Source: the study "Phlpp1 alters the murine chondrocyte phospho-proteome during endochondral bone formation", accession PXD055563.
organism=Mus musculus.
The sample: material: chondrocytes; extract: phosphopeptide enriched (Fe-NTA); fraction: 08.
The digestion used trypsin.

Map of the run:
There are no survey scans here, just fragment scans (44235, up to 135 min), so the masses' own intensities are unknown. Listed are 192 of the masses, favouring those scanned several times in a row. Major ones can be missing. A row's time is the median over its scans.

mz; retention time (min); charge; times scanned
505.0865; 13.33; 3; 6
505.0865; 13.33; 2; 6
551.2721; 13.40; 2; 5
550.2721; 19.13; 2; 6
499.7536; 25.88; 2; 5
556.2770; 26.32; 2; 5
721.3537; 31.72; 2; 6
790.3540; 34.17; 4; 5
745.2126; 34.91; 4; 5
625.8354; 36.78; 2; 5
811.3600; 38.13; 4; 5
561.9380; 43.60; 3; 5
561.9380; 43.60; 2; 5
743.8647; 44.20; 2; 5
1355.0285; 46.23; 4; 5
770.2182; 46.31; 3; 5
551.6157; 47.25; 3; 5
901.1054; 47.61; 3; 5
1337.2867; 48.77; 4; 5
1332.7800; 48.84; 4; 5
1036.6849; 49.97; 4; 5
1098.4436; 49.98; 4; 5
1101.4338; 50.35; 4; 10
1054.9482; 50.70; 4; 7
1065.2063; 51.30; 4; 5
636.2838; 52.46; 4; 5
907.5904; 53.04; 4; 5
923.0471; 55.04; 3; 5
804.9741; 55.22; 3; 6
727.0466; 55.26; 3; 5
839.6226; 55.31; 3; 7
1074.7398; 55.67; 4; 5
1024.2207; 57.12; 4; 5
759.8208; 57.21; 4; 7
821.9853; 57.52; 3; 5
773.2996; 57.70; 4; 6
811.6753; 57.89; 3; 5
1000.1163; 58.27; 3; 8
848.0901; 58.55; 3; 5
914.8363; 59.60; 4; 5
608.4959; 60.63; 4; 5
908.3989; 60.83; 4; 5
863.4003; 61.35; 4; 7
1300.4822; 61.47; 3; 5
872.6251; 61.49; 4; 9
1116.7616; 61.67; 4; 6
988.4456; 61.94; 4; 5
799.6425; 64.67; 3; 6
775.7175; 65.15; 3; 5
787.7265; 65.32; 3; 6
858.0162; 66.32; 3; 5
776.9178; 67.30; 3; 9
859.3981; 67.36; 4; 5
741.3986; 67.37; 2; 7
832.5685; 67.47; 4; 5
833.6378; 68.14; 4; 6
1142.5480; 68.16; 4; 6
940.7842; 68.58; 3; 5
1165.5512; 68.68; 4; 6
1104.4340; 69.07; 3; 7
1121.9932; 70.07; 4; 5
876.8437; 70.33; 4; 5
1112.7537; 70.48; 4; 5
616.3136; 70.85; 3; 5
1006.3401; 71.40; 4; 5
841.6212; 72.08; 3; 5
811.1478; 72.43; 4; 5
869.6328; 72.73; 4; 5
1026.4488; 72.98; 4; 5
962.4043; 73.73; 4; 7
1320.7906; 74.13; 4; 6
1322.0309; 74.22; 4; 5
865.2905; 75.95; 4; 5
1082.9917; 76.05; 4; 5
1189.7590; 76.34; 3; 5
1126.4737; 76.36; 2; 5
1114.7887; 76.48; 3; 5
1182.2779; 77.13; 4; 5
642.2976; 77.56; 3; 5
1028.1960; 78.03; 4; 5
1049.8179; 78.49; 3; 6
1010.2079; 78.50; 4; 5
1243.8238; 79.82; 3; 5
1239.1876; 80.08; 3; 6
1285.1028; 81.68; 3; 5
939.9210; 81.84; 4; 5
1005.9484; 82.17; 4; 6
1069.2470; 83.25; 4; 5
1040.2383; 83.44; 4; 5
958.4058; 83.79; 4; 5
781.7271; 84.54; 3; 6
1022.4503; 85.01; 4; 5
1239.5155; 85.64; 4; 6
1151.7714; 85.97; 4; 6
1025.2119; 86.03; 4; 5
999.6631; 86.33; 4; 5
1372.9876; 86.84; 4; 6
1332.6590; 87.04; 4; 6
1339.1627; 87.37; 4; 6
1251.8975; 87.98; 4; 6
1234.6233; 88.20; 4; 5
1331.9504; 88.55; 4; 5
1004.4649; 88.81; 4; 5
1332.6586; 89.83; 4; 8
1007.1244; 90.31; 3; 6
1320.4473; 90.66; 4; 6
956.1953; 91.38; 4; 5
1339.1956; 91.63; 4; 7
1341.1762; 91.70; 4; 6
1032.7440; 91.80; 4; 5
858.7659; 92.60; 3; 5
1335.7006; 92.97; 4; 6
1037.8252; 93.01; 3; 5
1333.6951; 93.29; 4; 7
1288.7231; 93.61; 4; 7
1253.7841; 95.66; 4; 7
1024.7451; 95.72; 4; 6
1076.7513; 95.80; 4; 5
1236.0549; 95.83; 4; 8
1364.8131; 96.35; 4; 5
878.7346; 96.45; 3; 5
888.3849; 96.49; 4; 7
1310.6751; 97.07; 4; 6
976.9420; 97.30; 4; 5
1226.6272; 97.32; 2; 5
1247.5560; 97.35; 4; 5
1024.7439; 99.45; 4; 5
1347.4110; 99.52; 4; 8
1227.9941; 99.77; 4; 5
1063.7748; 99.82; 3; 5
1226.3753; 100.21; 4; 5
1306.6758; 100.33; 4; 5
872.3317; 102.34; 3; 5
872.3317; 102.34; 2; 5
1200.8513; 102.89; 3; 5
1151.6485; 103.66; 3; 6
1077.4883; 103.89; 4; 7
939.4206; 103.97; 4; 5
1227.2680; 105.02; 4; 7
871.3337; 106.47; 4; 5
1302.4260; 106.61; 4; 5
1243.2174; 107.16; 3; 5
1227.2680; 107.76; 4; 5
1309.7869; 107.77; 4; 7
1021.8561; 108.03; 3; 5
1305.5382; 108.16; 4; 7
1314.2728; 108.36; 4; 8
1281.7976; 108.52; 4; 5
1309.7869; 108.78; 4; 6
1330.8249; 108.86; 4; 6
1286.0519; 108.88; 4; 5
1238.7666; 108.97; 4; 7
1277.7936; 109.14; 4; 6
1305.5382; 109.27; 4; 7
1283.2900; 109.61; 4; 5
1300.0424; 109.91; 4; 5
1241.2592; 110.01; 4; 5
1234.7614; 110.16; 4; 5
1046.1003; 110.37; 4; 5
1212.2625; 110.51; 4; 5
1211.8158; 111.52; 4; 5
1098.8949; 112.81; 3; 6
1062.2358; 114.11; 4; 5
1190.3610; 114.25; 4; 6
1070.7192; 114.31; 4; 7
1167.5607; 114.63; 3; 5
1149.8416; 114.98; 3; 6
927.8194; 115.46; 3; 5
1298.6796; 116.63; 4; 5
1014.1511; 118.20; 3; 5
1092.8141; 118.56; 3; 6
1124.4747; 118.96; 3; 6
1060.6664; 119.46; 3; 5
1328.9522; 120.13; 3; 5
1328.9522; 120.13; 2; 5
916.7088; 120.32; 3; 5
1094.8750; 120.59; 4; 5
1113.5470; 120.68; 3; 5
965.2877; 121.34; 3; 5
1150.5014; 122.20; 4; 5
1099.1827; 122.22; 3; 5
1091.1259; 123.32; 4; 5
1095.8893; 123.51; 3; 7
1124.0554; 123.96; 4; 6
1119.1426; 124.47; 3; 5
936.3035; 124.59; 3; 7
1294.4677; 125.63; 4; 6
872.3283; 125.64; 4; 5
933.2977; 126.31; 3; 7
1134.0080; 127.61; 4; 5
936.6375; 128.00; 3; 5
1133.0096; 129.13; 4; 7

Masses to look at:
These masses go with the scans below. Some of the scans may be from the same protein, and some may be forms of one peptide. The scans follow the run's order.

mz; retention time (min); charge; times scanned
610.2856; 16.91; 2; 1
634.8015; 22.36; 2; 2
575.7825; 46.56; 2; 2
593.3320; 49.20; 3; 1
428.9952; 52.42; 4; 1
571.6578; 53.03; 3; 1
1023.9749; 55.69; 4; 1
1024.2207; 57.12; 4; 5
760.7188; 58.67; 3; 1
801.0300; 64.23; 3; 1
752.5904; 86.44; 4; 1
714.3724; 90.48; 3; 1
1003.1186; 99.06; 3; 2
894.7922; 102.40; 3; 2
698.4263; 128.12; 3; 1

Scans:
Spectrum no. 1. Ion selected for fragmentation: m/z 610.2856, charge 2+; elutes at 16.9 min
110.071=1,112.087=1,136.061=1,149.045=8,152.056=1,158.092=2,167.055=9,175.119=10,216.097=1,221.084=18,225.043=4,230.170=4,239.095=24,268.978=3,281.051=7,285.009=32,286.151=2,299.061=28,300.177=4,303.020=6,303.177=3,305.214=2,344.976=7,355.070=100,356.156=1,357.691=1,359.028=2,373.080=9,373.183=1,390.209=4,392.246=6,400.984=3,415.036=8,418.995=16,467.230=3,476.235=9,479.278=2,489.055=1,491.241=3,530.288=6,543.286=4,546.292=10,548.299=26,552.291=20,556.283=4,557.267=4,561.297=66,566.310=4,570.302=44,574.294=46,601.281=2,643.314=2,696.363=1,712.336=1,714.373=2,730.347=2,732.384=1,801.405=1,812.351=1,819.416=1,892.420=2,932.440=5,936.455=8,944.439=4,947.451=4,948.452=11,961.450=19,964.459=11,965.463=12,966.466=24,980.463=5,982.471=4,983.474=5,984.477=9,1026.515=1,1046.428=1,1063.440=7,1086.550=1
Peak identities: 561.30 -> prec-H3PO4^2, 574.29 -> y_5, 548.30 -> b_3-H3PO4, 175.12 -> y_1, 392.25 -> b_1, 556.28 -> y_5-H2O, 390.21 -> y_3, 557.27 -> y_5-NH3, 303.18 -> y_2, 601.28 -> prec-H2O^2, 158.09 -> y_1-NH3, 305.21 -> tag ion, 286.15 -> y_2-NH3, 643.31 -> y_6-H3PO4, 730.35 -> y_7-H3PO4, 479.28 -> b_2, 732.38 -> b_5-H3PO4, 112.09 -> immonium R-NH3, 373.18 -> y_3-NH3, 812.35 -> b_5-H2O, 819.42 -> b_6-H3PO4
Potential peptides:
  [+304.2071]-SSS[+79.9663]PSSQR: very high
Source protein: Lamina-associated polypeptide 2, isoforms alpha/zeta (Tmpo, Q61033)

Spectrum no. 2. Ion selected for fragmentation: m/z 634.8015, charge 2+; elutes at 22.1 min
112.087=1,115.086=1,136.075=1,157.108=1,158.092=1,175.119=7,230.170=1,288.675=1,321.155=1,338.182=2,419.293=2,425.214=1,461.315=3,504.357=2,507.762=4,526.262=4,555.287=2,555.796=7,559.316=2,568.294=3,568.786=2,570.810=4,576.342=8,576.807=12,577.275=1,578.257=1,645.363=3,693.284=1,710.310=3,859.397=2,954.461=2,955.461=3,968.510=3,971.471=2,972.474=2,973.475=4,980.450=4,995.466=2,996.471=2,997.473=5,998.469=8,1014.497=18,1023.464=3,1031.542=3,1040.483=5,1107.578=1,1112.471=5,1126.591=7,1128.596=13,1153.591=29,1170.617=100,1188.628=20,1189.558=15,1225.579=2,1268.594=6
Peak identities: 576.34 -> b_2, 175.12 -> y_1, 1268.59 -> prec, 526.26 -> y_4, 710.31 -> y_6-H3PO4, 461.32 -> b_1, 645.36 -> b_3-H3PO4, 559.32 -> b_2-NH3, 338.18 -> y_2, 136.08 -> immonium Y, 112.09 -> immonium R-NH3, 425.21 -> y_3, 321.16 -> y_2-NH3, 158.09 -> y_1-NH3, 157.11 -> y_1-H2O
Potential peptides:
  [+304.2071]-RDS[+79.9663]TSYR: high
Source protein: Probable ATP-dependent RNA helicase DDX17 (Ddx17, Q501J6)

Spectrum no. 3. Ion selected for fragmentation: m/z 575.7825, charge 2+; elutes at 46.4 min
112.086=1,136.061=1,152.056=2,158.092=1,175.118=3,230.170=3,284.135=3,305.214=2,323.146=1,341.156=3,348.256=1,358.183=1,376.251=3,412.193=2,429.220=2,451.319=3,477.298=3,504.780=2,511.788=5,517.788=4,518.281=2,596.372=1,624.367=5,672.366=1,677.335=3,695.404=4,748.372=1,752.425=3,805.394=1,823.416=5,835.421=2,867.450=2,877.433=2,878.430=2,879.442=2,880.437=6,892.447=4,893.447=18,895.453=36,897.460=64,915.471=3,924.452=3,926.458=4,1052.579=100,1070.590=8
Peak identities: 624.37 -> b_3, 695.40 -> b_4, 175.12 -> y_1, 376.25 -> b_1, 677.34 -> y_7-H3PO4, 477.30 -> b_2, 752.43 -> b_5, 305.21 -> tag ion, 429.22 -> y_5-H3PO4, 158.09 -> y_1-NH3, 596.37 -> a_3, 358.18 -> y_4-H3PO4, 112.09 -> immonium R-NH3, 348.26 -> a_1
Potential peptides:
  [+304.2071]-ATFAGGS[+79.9663]R: high
Source protein: Protein furry homolog (Fry, E9Q8I9)

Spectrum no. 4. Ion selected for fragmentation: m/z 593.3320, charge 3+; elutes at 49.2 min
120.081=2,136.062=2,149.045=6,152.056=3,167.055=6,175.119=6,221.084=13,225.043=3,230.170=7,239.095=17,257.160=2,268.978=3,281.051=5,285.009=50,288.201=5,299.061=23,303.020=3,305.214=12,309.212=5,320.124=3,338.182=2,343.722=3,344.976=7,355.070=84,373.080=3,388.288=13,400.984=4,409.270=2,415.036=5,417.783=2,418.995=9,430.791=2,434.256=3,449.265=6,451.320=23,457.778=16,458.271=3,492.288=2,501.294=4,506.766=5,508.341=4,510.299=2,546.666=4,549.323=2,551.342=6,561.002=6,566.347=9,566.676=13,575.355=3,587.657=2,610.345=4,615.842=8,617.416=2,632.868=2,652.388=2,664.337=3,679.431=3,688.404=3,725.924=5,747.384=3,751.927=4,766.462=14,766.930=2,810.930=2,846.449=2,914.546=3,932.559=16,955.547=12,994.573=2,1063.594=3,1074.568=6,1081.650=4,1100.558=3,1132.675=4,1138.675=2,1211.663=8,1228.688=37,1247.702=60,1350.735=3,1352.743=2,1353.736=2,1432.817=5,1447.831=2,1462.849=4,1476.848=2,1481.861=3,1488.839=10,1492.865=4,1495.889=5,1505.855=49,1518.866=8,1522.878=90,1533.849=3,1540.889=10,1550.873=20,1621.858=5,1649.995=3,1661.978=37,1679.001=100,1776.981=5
Peak identities: 451.32 -> y_1, 457.78 -> b_5-H3PO4^2, 766.46 -> y_4, 305.21 -> tag ion, 566.35 -> y_2, 309.21 -> b_2^2, 506.77 -> b_5^2, 610.35 -> y_8-H3PO4^2, 501.29 -> b_6-H3PO4^2, 343.72 -> b_3-H3PO4^2, 664.34 -> b_8^2, 679.43 -> y_3, 1063.59 -> y_7-H3PO4, 914.55 -> b_5-H3PO4, 549.32 -> y_2-NH3, 587.66 -> prec-NH3^3, 617.42 -> b_2, 994.57 -> y_6
Potential peptides:
  [+304.2071]-RRS[+79.9663]LDSLDK[+304.2071]: low
  [+304.2071]-RRS[+79.9663]LDSIDK[+304.2071]: very low
Mass alone cannot separate the I and L versions.
Source protein: Protein furry homolog (Fry, E9Q8I9)

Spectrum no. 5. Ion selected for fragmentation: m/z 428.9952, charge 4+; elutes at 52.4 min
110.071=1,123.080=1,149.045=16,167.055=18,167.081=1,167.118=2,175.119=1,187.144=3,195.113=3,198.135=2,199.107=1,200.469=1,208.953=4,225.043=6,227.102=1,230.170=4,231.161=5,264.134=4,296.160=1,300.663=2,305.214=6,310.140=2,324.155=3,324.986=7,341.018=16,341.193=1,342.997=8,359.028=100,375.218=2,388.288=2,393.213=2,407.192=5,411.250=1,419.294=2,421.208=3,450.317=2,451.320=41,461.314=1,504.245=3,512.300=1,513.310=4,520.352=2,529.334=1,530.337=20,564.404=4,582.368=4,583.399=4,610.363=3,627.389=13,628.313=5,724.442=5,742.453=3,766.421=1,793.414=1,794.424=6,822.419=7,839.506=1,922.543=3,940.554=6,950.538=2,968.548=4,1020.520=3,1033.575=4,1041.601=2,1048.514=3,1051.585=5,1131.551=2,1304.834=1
Peak identities: 451.32 -> y_1, 530.34 -> b_2-H3PO4, 627.39 -> b_3-H3PO4, 822.42 -> b_4, 305.21 -> tag ion, 794.42 -> a_4, 1051.59 -> b_7-H3PO4, 724.44 -> b_4-H3PO4, 628.31 -> b_2, 231.16 -> b_1^2, 564.40 -> y_2, 1048.51 -> b_6, 421.21 -> int PPPE, 1020.52 -> a_6, 324.16 -> int PPE, 950.54 -> b_6-H3PO4, 1131.55 -> b_7-H2O, 461.31 -> b_1, 411.25 -> b_5-H3PO4^2
Potential peptides:
  [+304.2071]-RS[+79.9663]PPPETIK[+304.2071]: very high
Source protein: Probable JmjC domain-containing histone demethylation protein 2C (Jmjd1c, Q69ZK6)

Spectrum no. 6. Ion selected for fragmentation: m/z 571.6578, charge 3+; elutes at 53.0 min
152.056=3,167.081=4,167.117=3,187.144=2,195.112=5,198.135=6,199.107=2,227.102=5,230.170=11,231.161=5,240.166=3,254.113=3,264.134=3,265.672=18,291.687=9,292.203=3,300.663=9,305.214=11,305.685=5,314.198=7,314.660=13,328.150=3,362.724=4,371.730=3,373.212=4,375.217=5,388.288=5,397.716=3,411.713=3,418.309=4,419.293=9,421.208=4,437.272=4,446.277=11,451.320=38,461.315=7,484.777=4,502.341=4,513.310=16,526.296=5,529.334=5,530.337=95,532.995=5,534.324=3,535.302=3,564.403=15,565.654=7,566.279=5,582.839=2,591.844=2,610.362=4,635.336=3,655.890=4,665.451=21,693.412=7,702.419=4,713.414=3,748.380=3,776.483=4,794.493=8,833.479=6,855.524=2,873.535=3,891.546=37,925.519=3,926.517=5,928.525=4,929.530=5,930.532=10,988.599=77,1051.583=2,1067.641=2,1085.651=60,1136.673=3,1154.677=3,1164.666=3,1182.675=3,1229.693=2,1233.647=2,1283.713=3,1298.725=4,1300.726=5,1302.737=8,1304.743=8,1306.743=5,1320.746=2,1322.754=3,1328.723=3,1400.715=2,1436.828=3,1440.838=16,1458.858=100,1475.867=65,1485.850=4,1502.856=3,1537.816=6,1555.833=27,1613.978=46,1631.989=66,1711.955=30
The same neutral mass as scan 5, at another charge. The peaks in common include scan 5's b_1, b_1^2, y_1 and y_2.
Peak identities: 530.34 -> b_2-H3PO4, 988.60 -> y_6, 1085.65 -> y_7, 451.32 -> y_1, 891.55 -> y_5, 665.45 -> y_3, 265.67 -> b_2-H3PO4^2, 564.40 -> y_2, 314.66 -> b_2^2, 446.28 -> y_5^2, 305.21 -> tag ion, 794.49 -> y_4, 461.32 -> b_1, 565.65 -> prec-H2O^3, 314.20 -> b_3-H3PO4^2, 195.11 -> int PP, 526.30 -> b_7-H3PO4^2, 566.28 -> b_7-H2O^2, 231.16 -> b_1^2, 227.10 -> int PE, 421.21 -> int PPPE, 437.27 -> y_5-H2O^2, 776.48 -> y_4-H2O, 362.72 -> b_4-H3PO4^2, 534.32 -> y_7-H2O^2, 328.15 -> int PET, 873.54 -> y_5-H2O, 635.34 -> int PPPETI, 411.71 -> b_4^2, 1154.68 -> y_8-H3PO4, 1164.67 -> b_8-H3PO4, 167.12 -> int PP-CO, 199.11 -> int PE-CO, 1051.58 -> b_7-H3PO4, 1067.64 -> y_7-H2O, 582.84 -> b_8-H3PO4^2
Potential peptides:
  [+304.2071]-RS[+79.9663]PPPETIK[+304.2071]: very high
Source protein: Probable JmjC domain-containing histone demethylation protein 2C (Jmjd1c, Q69ZK6)

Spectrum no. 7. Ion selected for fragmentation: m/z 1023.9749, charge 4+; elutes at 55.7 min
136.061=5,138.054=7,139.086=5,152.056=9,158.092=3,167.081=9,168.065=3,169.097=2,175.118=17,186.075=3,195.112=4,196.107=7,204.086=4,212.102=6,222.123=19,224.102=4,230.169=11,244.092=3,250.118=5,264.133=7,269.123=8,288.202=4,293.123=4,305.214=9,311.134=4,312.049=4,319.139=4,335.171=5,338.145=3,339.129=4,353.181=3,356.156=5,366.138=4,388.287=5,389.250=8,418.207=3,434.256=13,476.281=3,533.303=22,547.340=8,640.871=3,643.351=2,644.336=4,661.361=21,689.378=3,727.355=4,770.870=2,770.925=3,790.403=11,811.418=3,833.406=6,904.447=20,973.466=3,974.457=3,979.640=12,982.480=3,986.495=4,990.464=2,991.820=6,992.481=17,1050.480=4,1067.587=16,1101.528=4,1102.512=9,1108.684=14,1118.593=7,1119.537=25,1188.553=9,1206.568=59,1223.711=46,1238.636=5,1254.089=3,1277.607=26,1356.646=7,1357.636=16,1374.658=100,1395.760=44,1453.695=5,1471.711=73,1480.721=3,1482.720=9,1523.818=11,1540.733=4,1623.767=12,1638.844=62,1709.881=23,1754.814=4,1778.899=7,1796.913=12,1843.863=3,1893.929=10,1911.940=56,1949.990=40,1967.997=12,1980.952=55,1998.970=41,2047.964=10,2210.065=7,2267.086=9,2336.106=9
Peak identities: 1374.66 -> y_13, 1471.71 -> y_14, 1638.84 -> b_9, 1206.57 -> y_11, 1911.94 -> b_12, 1980.95 -> b_13-H2O, 1223.71 -> b_5, 1395.76 -> b_7, 1998.97 -> b_13, 1277.61 -> y_12, 1119.54 -> y_10, 1709.88 -> b_10, 533.30 -> y_5, 661.36 -> y_6, 904.45 -> y_8, 175.12 -> y_1, 1357.64 -> y_13-NH3, 1108.68 -> b_4, 434.26 -> b_1, 1796.91 -> b_11, 979.64 -> b_3, 790.40 -> y_7, 1523.82 -> b_8, 1893.93 -> b_12-H2O, 1188.55 -> y_11-H2O, 1102.51 -> y_10-NH3, 2267.09 -> b_16, 305.21 -> tag ion, 2336.11 -> b_17-H2O, 269.12 -> int PNG, 389.25 -> y_3, 547.34 -> b_2, 1356.65 -> y_13-H2O, 1778.90 -> b_11-H2O, 2210.07 -> b_15, 212.10 -> int PN, 356.16 -> int SPNG, 1453.70 -> y_14-H2O, 727.36 -> y_14-H2O^2, 1540.73 -> y_15-H3PO4, 644.34 -> y_6-NH3, 1101.53 -> y_10-H2O, 195.11 -> int PP, 288.20 -> y_2, 476.28 -> y_4, 640.87 -> b_6^2, 811.42 -> b_9-NH3^2, 974.46 -> y_9-NH3, 353.18 -> int PPAS, 158.09 -> y_1-NH3, 244.09 -> int DQ, 689.38 -> b_7-H2O^2, 973.47 -> y_9-H2O, 643.35 -> y_6-H2O, 169.10 -> int PA, 770.87 -> y_15-H3PO4^2
Potential peptides:
  [+304.2071]-EIK[+304.2071]EDGDQDASDSPNGSTS[+79.9663]PPASQSNEQGSTLR: very high
Source protein: Probable JmjC domain-containing histone demethylation protein 2C (Jmjd1c, Q69ZK6)

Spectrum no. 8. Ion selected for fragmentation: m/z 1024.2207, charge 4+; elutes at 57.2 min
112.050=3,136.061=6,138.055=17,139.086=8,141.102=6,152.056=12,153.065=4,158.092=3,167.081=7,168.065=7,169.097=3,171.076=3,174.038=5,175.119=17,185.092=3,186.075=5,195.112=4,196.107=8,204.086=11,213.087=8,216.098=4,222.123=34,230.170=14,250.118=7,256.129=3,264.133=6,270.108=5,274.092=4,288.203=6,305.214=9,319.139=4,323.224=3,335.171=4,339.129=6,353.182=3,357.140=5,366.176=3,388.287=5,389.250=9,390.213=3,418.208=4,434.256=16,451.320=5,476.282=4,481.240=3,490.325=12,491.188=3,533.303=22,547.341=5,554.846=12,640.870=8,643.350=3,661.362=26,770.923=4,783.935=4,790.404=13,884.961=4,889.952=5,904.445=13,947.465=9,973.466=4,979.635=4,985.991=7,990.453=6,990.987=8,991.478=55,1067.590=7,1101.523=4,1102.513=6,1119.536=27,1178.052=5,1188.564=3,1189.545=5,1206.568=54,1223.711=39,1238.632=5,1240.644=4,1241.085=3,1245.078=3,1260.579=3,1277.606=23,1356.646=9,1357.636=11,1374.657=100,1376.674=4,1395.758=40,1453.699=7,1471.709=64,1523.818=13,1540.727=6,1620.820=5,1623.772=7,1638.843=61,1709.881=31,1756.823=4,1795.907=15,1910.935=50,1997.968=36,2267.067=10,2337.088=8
Peak identities: 1374.66 -> y_13, 1471.71 -> y_14, 1638.84 -> b_9, 991.48 -> y_9, 1206.57 -> y_11, 1395.76 -> b_7, 1223.71 -> b_5, 1709.88 -> b_10, 1119.54 -> y_10, 661.36 -> y_6, 1277.61 -> y_12, 533.30 -> y_5, 175.12 -> y_1, 434.26 -> b_1, 1523.82 -> b_8, 790.40 -> y_7, 904.45 -> y_8, 554.85 -> b_4^2, 490.33 -> b_3^2, 1357.64 -> y_13-NH3, 305.21 -> tag ion, 1356.65 -> y_13-H2O, 389.25 -> y_3, 947.47 -> b_12-H2O^2, 990.99 -> b_13-H2O^2, 213.09 -> int PN[+0.9840], 640.87 -> b_6^2, 2337.09 -> b_17-H3PO4, 1453.70 -> y_14-H2O, 167.08 -> int SP-H2O, 1102.51 -> y_10-NH3, 141.10 -> int PA-CO, 1540.73 -> y_15-H2O, 288.20 -> y_2, 889.95 -> b_11-H2O^2, 270.11 -> int PN[+0.9840]G, 357.14 -> int SPN[+0.9840]G, 547.34 -> b_2, 1189.55 -> y_11-NH3, 1620.82 -> b_9-H2O, 216.10 -> int SQ, 476.28 -> y_4, 979.64 -> b_3, 973.47 -> y_9-H2O, 1101.52 -> y_10-H2O, 195.11 -> int PP, 1260.58 -> y_12-NH3, 169.10 -> int PA, 353.18 -> int SPPA, 158.09 -> y_1-NH3, 481.24 -> int PPASQ, 1188.56 -> y_11-H2O, 256.13 -> int PAS, 185.09 -> int SP, 643.35 -> y_6-H2O
Potential peptides:
  [+304.2071]-EIK[+304.2071]EDGDQDASDSPN[+0.9840]GS[+79.9663]TSPPASQSNEQGSTLR: low
  [+304.2071]-EIK[+304.2071]EDGDQDAS[+79.9663]DSPNGSTSPPASQSNEQGSTLR at M+1: very low
  [+304.2071]-EIK[+304.2071]EDGDQDASDSPNGSTS[+79.9663]PPASQSNEQGSTLR at M+1: very low
Source protein: Probable JmjC domain-containing histone demethylation protein 2C (Jmjd1c, Q69ZK6)

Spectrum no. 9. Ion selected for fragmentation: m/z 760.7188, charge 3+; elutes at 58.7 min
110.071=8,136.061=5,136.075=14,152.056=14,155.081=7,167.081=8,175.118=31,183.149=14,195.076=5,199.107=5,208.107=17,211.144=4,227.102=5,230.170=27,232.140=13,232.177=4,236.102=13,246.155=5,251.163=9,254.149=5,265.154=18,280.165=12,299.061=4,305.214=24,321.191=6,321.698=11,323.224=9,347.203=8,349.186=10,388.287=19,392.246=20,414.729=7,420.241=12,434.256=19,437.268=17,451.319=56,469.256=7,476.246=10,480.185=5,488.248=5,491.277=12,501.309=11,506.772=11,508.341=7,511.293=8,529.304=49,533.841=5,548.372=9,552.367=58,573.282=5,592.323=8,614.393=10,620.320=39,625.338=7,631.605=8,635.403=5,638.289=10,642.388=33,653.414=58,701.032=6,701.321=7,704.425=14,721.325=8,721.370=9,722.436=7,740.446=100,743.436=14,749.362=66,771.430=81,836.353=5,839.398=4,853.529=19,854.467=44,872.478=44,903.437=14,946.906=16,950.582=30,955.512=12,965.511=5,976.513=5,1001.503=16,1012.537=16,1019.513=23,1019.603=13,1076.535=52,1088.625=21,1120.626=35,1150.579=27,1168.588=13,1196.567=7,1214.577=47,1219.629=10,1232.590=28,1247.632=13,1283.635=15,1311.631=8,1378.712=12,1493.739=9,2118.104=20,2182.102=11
Peak identities: 740.45 -> y_4, 771.43 -> b_4, 653.41 -> y_3, 552.37 -> y_2, 451.32 -> y_1, 1076.54 -> b_7, 529.30 -> b_2, 854.47 -> b_5-H2O, 872.48 -> b_5, 642.39 -> b_3, 950.58 -> y_6, 1232.59 -> b_9-H3PO4, 305.21 -> tag ion, 1019.51 -> b_6, 392.25 -> b_1, 853.53 -> y_5, 265.15 -> b_2^2, 1012.54 -> b_7-CH4SO, 1001.50 -> b_6-H2O, 743.44 -> a_4, 183.15 -> int PL-CO, 1019.60 -> y_7-H2O, 955.51 -> b_6-CH4SO, 321.70 -> b_3^2, 501.31 -> a_2, 614.39 -> a_3, 511.29 -> b_2-H2O, 110.07 -> immonium H, 722.44 -> y_4-H2O, 635.40 -> y_3-H2O, 573.28 -> b_8-H3PO4^2, 211.14 -> int PL
Potential peptides:
  [+304.2071]-SHLETM[+15.9949]GS[+79.9663]SPLSTTK[+304.2071]: low
  [+304.2071]-SHLETM[+15.9949]GSS[+79.9663]PLSTTK[+304.2071]: low
The fragments leave the site open.
Source protein: Serine/threonine-protein kinase 11-interacting protein (Stk11ip, Q3TAA7)

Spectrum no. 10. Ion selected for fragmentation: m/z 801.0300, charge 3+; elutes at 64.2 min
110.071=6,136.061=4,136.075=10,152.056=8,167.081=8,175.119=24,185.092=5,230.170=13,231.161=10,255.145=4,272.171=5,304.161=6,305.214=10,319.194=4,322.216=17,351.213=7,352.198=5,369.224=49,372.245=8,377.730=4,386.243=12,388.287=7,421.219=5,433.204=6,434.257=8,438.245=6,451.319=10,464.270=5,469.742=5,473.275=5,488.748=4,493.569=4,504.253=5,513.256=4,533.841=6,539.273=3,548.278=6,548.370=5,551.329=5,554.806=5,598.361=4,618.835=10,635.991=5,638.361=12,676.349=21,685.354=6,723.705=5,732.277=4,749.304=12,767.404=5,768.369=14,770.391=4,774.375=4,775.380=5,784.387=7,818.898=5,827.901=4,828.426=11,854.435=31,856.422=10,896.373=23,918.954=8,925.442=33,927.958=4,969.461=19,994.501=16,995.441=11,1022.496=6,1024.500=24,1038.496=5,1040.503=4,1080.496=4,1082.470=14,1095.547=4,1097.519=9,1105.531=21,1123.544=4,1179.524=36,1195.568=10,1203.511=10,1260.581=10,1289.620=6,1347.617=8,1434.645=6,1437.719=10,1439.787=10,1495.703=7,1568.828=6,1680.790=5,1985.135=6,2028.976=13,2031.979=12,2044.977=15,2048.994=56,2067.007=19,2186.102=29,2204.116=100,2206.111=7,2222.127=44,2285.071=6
Peak identities: 369.22 -> y_3, 854.44 -> y_8-H3PO4, 175.12 -> y_1, 676.35 -> b_9-H3PO4^2, 969.46 -> y_9-H3PO4, 322.22 -> b_3-H3PO4^2, 768.37 -> prec-H3PO4^3, 638.36 -> y_6-H3PO4, 386.24 -> b_4-H3PO4^2, 305.21 -> tag ion, 618.84 -> b_8-H3PO4^2, 231.16 -> b_1^2, 136.08 -> immonium Y, 1260.58 -> y_11-H3PO4, 1097.52 -> y_10-H3PO4, 1347.62 -> y_12-H3PO4, 784.39 -> b_11-H3PO4^2, 351.21 -> y_3-H2O, 438.25 -> y_4-H3PO4, 1434.65 -> y_13-H3PO4, 767.40 -> y_7-H3PO4, 473.28 -> b_6-H3PO4^2, 272.17 -> y_2, 469.74 -> b_5-H2O^2, 551.33 -> y_5-H3PO4, 352.20 -> y_3-NH3, 554.81 -> b_7-H3PO4^2, 255.15 -> y_2-NH3, 827.90 -> b_12-H3PO4^2, 513.26 -> b_6-H2O^2
Potential peptides:
  [+304.2071]-RLS[+79.9663]QSSYQDSESLS[+79.9663]PPR: very high
Source protein: Lamina-associated polypeptide 2, isoforms alpha/zeta (Tmpo, Q61033)

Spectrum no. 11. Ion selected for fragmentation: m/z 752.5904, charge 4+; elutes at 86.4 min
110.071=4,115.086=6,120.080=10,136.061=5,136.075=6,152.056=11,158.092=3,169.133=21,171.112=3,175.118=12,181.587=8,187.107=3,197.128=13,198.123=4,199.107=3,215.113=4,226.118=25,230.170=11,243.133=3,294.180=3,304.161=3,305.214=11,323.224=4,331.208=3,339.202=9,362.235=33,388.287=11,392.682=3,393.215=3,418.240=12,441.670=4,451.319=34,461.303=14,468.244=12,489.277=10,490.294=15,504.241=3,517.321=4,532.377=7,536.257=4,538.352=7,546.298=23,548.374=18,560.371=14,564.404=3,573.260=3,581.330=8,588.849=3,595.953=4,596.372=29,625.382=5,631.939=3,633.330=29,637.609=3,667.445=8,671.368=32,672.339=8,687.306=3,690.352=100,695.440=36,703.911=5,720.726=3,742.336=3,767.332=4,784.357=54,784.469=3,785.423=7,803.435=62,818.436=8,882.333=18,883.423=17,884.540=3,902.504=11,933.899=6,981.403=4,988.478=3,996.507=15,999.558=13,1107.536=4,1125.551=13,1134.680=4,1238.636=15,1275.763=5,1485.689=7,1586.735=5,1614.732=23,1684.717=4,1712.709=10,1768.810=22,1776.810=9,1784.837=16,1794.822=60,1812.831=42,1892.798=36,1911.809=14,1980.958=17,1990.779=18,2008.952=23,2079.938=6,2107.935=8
Peak identities: 690.35 -> y_8, 803.44 -> y_9, 362.24 -> b_1, 671.37 -> b_4, 633.33 -> y_7, 546.30 -> y_6, 1990.78 -> b_14-H2O, 999.56 -> y_11, 418.24 -> y_4, 175.12 -> y_1, 902.50 -> y_10, 305.21 -> tag ion, 1712.71 -> b_12-H3PO4, 120.08 -> immonium F, 489.28 -> y_5, 818.44 -> b_5, 672.34 -> y_8-H2O, 785.42 -> y_9-H2O, 215.11 -> y_2-NH3, 158.09 -> y_1-NH3, 393.22 -> y_9-H2O^2, 331.21 -> y_3
Potential peptides:
  [+304.2071]-GPPDFS[+79.9663]S[+79.9663]DEEREPTPVLGSGASVGR: low
  [+304.2071]-GPPDFS[+79.9663]SDEEREPT[+79.9663]PVLGSGASVGR: very low
  [+304.2071]-GPPDFSS[+79.9663]DEEREPT[+79.9663]PVLGSGASVGR: very low
The fragments leave the site open.
Source protein: Lamina-associated polypeptide 2, isoforms alpha/zeta (Tmpo, Q61033)

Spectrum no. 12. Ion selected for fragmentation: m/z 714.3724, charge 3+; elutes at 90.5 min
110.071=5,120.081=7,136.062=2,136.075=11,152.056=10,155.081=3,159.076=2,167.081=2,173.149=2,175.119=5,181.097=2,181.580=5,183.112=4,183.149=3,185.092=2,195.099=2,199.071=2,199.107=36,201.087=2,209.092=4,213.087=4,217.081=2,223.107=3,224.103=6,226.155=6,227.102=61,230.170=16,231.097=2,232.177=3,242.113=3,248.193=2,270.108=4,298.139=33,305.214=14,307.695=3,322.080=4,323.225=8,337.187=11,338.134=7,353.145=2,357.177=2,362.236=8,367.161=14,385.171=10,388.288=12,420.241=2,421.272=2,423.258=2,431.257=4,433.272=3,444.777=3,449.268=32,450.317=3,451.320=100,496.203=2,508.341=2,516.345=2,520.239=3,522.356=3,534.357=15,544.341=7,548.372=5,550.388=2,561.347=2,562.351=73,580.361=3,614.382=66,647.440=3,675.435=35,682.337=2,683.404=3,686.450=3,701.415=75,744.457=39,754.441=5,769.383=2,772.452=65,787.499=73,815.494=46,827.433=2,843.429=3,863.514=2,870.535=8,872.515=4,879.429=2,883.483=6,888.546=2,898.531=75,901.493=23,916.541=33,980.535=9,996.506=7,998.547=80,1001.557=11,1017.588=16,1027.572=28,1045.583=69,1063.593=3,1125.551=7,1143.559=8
Peak identities: 451.32 -> y_1, 998.55 -> y_6, 701.42 -> y_3, 562.35 -> b_3, 1045.58 -> b_8-H3PO4, 614.38 -> y_2, 772.45 -> y_4, 227.10 -> int EP, 815.49 -> b_6-H3PO4, 744.46 -> b_5-H3PO4, 199.11 -> int EP-CO, 675.44 -> b_4, 916.54 -> b_7-H3PO4, 298.14 -> int PEA, 449.27 -> b_2, 901.49 -> y_5, 534.36 -> a_3, 305.21 -> tag ion, 136.08 -> immonium Y, 385.17 -> int PEAS, 980.54 -> y_6-H2O, 1143.56 -> b_8, 362.24 -> b_1, 544.34 -> b_3-H2O, 1125.55 -> b_8-H2O, 996.51 -> b_7-H2O, 883.48 -> y_5-H2O, 754.44 -> y_4-H2O, 209.09 -> int EP-H2O, 213.09 -> int TE-H2O, 431.26 -> b_2-H2O, 647.44 -> a_4, 683.40 -> y_3-H2O, 307.70 -> y_2^2, 201.09 -> int EA, 231.10 -> int TE, 421.27 -> a_2, 159.08 -> int AS
Potential peptides:
  [+304.2071]-GSILS[+79.9663]ATEPEASYK[+304.2071]: very high
Source protein: Monocarboxylate transporter 5 (Slc16a4, Q8R0M8)

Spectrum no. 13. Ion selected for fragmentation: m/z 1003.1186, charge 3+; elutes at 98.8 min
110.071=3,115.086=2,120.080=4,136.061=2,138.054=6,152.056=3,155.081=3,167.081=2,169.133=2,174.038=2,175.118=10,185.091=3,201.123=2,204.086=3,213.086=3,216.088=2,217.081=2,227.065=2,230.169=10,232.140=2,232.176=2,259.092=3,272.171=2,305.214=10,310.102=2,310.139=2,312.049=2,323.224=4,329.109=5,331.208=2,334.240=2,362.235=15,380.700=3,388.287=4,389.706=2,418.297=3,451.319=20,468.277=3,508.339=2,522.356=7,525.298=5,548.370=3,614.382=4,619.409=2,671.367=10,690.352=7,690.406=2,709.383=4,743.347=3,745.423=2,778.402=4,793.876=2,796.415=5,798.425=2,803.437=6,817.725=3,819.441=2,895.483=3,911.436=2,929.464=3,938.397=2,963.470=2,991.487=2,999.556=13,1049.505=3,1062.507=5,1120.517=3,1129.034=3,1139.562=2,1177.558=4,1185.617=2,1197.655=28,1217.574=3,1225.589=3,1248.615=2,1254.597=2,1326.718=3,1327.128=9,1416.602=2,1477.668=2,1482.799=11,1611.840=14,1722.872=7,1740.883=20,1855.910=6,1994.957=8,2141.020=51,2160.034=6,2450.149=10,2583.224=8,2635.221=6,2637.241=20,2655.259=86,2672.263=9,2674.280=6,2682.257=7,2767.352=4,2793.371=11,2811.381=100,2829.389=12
Peak identities: 1197.66 -> y_13, 1740.88 -> y_17, 362.24 -> b_1, 1611.84 -> y_16, 999.56 -> y_11, 1482.80 -> y_15, 175.12 -> y_1, 305.21 -> tag ion, 671.37 -> b_4, 690.35 -> y_8, 1722.87 -> y_17-H2O, 803.44 -> y_9, 1855.91 -> y_18, 120.08 -> immonium F, 331.21 -> y_3, 334.24 -> a_1, 310.14 -> int PPD, 232.14 -> y_2
Potential peptides:
  [+304.2071]-GPPDFS[+79.9663]S[+79.9663]DEEREPTPVLGSGASVGR: very high
Source protein: Lamina-associated polypeptide 2, isoforms alpha/zeta (Tmpo, Q61033)

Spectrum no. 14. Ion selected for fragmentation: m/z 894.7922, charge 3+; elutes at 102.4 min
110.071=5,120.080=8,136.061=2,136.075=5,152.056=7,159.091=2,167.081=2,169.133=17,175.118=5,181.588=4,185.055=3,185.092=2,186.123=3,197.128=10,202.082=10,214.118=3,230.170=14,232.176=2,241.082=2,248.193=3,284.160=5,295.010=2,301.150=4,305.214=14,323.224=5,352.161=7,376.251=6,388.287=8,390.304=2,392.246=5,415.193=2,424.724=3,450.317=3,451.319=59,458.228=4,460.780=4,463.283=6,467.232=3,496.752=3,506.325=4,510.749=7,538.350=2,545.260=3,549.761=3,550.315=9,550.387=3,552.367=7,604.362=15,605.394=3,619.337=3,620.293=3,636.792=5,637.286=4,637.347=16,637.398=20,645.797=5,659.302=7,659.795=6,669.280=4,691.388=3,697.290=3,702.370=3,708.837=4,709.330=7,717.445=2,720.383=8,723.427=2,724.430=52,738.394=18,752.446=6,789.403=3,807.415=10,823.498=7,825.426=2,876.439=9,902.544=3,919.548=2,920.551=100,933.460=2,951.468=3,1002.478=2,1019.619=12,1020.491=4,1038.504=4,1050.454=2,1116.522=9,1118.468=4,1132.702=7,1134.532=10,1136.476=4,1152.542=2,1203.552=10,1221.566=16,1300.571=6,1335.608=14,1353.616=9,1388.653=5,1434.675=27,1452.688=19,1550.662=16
Peak identities: 920.55 -> y_5, 451.32 -> y_1, 724.43 -> y_3, 637.40 -> y_2, 1452.69 -> b_13-H3PO4, 738.39 -> b_5, 169.13 -> int VP-CO, 637.35 -> b_4, 1550.66 -> b_13, 305.21 -> tag ion, 1019.62 -> y_6, 807.42 -> b_6-H2O, 197.13 -> int VP, 202.08 -> int SN, 1353.62 -> b_12-H3PO4, 550.32 -> b_3, 720.38 -> b_5-H2O, 1132.70 -> y_7, 823.50 -> y_4, 463.28 -> b_2, 392.25 -> b_1, 284.16 -> int PVS, 1038.50 -> b_9-H3PO4, 460.78 -> y_5^2, 301.15 -> int SNV, 1118.47 -> b_9-H2O, 1136.48 -> b_9, 951.47 -> b_8-H3PO4, 619.34 -> b_4-H2O, 902.54 -> y_5-H2O, 186.12 -> int NV-CO, 214.12 -> int NV, 1152.54 -> b_10-H3PO4, 415.19 -> int NSNV, 825.43 -> b_6, 159.09 -> immonium W
Potential peptides:
  [+304.2071]-SASSTSS[+79.9663]GSNSNVLVPVSWK[+304.2071]: high
  [+304.2071]-SASSTSSGS[+79.9663]NSNVLVPVSWK[+304.2071]: very low
  [+304.2071]-SASSTS[+79.9663]SGSNSNVLVPVSWK[+304.2071]: very low
The fragments leave the site open.
Source protein: Protein furry homolog (Fry, E9Q8I9)

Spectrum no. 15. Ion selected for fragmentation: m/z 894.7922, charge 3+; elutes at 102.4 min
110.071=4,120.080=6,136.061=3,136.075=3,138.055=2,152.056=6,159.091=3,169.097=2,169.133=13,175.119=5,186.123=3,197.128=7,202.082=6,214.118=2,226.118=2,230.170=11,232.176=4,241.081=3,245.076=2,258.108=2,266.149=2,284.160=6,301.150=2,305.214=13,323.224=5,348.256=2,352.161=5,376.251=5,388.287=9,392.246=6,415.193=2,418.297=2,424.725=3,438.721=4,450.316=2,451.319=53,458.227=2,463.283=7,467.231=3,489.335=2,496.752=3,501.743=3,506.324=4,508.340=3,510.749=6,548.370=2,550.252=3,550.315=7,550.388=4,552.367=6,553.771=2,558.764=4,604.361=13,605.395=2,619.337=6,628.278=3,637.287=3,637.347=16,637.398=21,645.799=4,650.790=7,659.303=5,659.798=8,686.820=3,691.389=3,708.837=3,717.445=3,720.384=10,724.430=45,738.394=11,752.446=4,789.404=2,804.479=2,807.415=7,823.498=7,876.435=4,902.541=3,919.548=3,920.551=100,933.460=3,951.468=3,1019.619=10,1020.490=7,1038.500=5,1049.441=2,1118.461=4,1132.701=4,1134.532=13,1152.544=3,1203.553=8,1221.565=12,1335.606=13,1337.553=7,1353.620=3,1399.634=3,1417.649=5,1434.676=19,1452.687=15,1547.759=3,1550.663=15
Same precursor as scan 14 and at about the same time. A modification may sit on another residue here, which would move the fragments between the two sites. Recurring here: scan 14's b_13, y_1, y_2, y_3, y_4, y_5, y_6 and y_7.
Peak identities: 920.55 -> y_5, 451.32 -> y_1, 724.43 -> y_3, 637.40 -> y_2, 637.35 -> b_4, 1452.69 -> b_13-H3PO4, 1550.66 -> b_13, 305.21 -> tag ion, 169.13 -> int VP-CO, 738.39 -> b_5, 1019.62 -> y_6, 720.38 -> b_5-H2O, 197.13 -> int VP, 823.50 -> y_4, 807.42 -> b_6-H3PO4, 550.32 -> b_3, 1337.55 -> b_11, 463.28 -> b_2, 202.08 -> int SN, 392.25 -> b_1, 284.16 -> int PVS, 619.34 -> b_4-H2O, 1038.50 -> b_9-H3PO4, 1118.46 -> b_9-H2O, 1132.70 -> y_7, 1152.54 -> b_10-H3PO4, 1353.62 -> b_12-H3PO4, 186.12 -> int NV-CO, 951.47 -> b_8-H3PO4, 159.09 -> immonium W, 902.54 -> y_5-H2O, 301.15 -> int SNV, 214.12 -> int NV, 266.15 -> int PVS-H2O, 415.19 -> int NSNV, 1049.44 -> b_8
Potential peptides:
  [+304.2071]-SASSTS[+79.9663]SGSNSNVLVPVSWK[+304.2071]: moderate
  [+304.2071]-SASSTSS[+79.9663]GSNSNVLVPVSWK[+304.2071]: very low
The fragments leave the site open.
Source protein: Protein furry homolog (Fry, E9Q8I9)

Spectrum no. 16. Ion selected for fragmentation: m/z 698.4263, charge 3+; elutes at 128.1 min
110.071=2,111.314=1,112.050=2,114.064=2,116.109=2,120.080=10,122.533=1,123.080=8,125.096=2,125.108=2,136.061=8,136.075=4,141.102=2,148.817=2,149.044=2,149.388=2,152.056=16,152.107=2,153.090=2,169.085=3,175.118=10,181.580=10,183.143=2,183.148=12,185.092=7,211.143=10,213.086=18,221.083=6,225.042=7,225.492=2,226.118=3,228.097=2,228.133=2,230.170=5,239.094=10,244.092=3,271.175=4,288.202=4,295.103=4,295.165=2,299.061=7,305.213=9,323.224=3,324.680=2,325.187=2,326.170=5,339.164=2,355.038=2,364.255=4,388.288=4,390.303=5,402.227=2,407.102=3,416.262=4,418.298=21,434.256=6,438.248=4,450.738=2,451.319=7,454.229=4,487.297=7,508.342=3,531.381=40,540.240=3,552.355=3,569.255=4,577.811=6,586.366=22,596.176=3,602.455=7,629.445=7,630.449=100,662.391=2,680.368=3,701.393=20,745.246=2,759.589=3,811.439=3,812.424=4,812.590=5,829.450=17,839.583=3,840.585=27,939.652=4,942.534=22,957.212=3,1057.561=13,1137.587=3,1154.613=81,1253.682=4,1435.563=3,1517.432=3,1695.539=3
Peak identities: 630.45 -> b_3, 1154.61 -> y_10, 531.38 -> b_2, 840.59 -> b_5, 942.53 -> y_8, 586.37 -> y_5, 418.30 -> b_1, 701.39 -> y_6, 213.09 -> int PD, 829.45 -> y_7, 1057.56 -> y_9, 183.15 -> int PL-CO, 211.14 -> int PL, 175.12 -> y_1, 305.21 -> tag ion, 602.46 -> a_3, 185.09 -> int PD-CO, 487.30 -> y_4, 577.81 -> y_10^2, 812.59 -> a_5, 390.30 -> a_1, 326.17 -> int PDL, 939.65 -> b_6, 271.18 -> y_2-NH3, 569.26 -> int PDLQD, 1253.68 -> y_11, 454.23 -> int PDLQ, 288.20 -> y_2, 416.26 -> y_3, 812.42 -> y_7-NH3, 244.09 -> int QD, 811.44 -> y_7-H2O, 1137.59 -> y_10-NH3
Potential peptides:
  [+304.2071]-LLVPLVPDLQDVAQLR: very high
Source protein: Extended synaptotagmin-1 (Esyt1, Q3U7R1)

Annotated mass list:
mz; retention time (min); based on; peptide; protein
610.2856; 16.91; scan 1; [+304.2071]-SSS[+79.9663]PSSQR; Tmpo
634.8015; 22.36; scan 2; [+304.2071]-RDS[+79.9663]TSYR; Ddx17
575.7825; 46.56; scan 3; [+304.2071]-ATFAGGS[+79.9663]R; Fry
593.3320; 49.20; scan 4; [+304.2071]-RRS[+79.9663]LDSLDK[+304.2071] (I or L uncertain); Fry
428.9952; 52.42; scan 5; [+304.2071]-RS[+79.9663]PPPETIK[+304.2071]; Jmjd1c
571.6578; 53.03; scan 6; [+304.2071]-RS[+79.9663]PPPETIK[+304.2071]; Jmjd1c
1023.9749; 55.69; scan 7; [+304.2071]-EIK[+304.2071]EDGDQDASDSPNGSTS[+79.9663]PPASQSNEQGSTLR; Jmjd1c
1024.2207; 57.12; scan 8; [+304.2071]-EIK[+304.2071]EDGDQDASDSPN[+0.9840]GS[+79.9663]TSPPASQSNEQGSTLR (modification uncertain); Jmjd1c
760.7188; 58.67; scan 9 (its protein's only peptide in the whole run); [+304.2071]-SHLETM[+15.9949]GS[+79.9663]SPLSTTK[+304.2071] (site uncertain); Stk11ip (rests on one peptide)
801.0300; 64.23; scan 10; [+304.2071]-RLS[+79.9663]QSSYQDSESLS[+79.9663]PPR; Tmpo
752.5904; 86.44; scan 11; [+304.2071]-GPPDFS[+79.9663]S[+79.9663]DEEREPTPVLGSGASVGR (site uncertain); Tmpo
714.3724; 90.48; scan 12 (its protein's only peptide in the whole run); [+304.2071]-GSILS[+79.9663]ATEPEASYK[+304.2071]; Slc16a4 (rests on one peptide)
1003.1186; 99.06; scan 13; [+304.2071]-GPPDFS[+79.9663]S[+79.9663]DEEREPTPVLGSGASVGR; Tmpo
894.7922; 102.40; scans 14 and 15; [+304.2071]-SASSTSS[+79.9663]GSNSNVLVPVSWK[+304.2071] (site uncertain); Fry
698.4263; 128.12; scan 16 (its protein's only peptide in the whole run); [+304.2071]-LLVPLVPDLQDVAQLR; Esyt1 (rests on one peptide)

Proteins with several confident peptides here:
- Scans 1, 10, 11 and 13: 3 peptides of Lamina-associated polypeptide 2, isoforms alpha/zeta (Tmpo, Q61033). These scans cover residues 61-85, 289-296 and 409-425 of its 693 residues.
- Scans 3, 4, 14 and 15: 3 peptides of Protein furry homolog (Fry, E9Q8I9). These scans cover residues 2373-2392, 2493-2501 and 2809-2816 of its 3020 residues.
- Scans 5, 6, 7 and 8: 2 peptides of Probable JmjC domain-containing histone demethylation protein 2C (Jmjd1c, Q69ZK6). These scans cover residues 435-443 and 1845-1877 of its 2350 residues.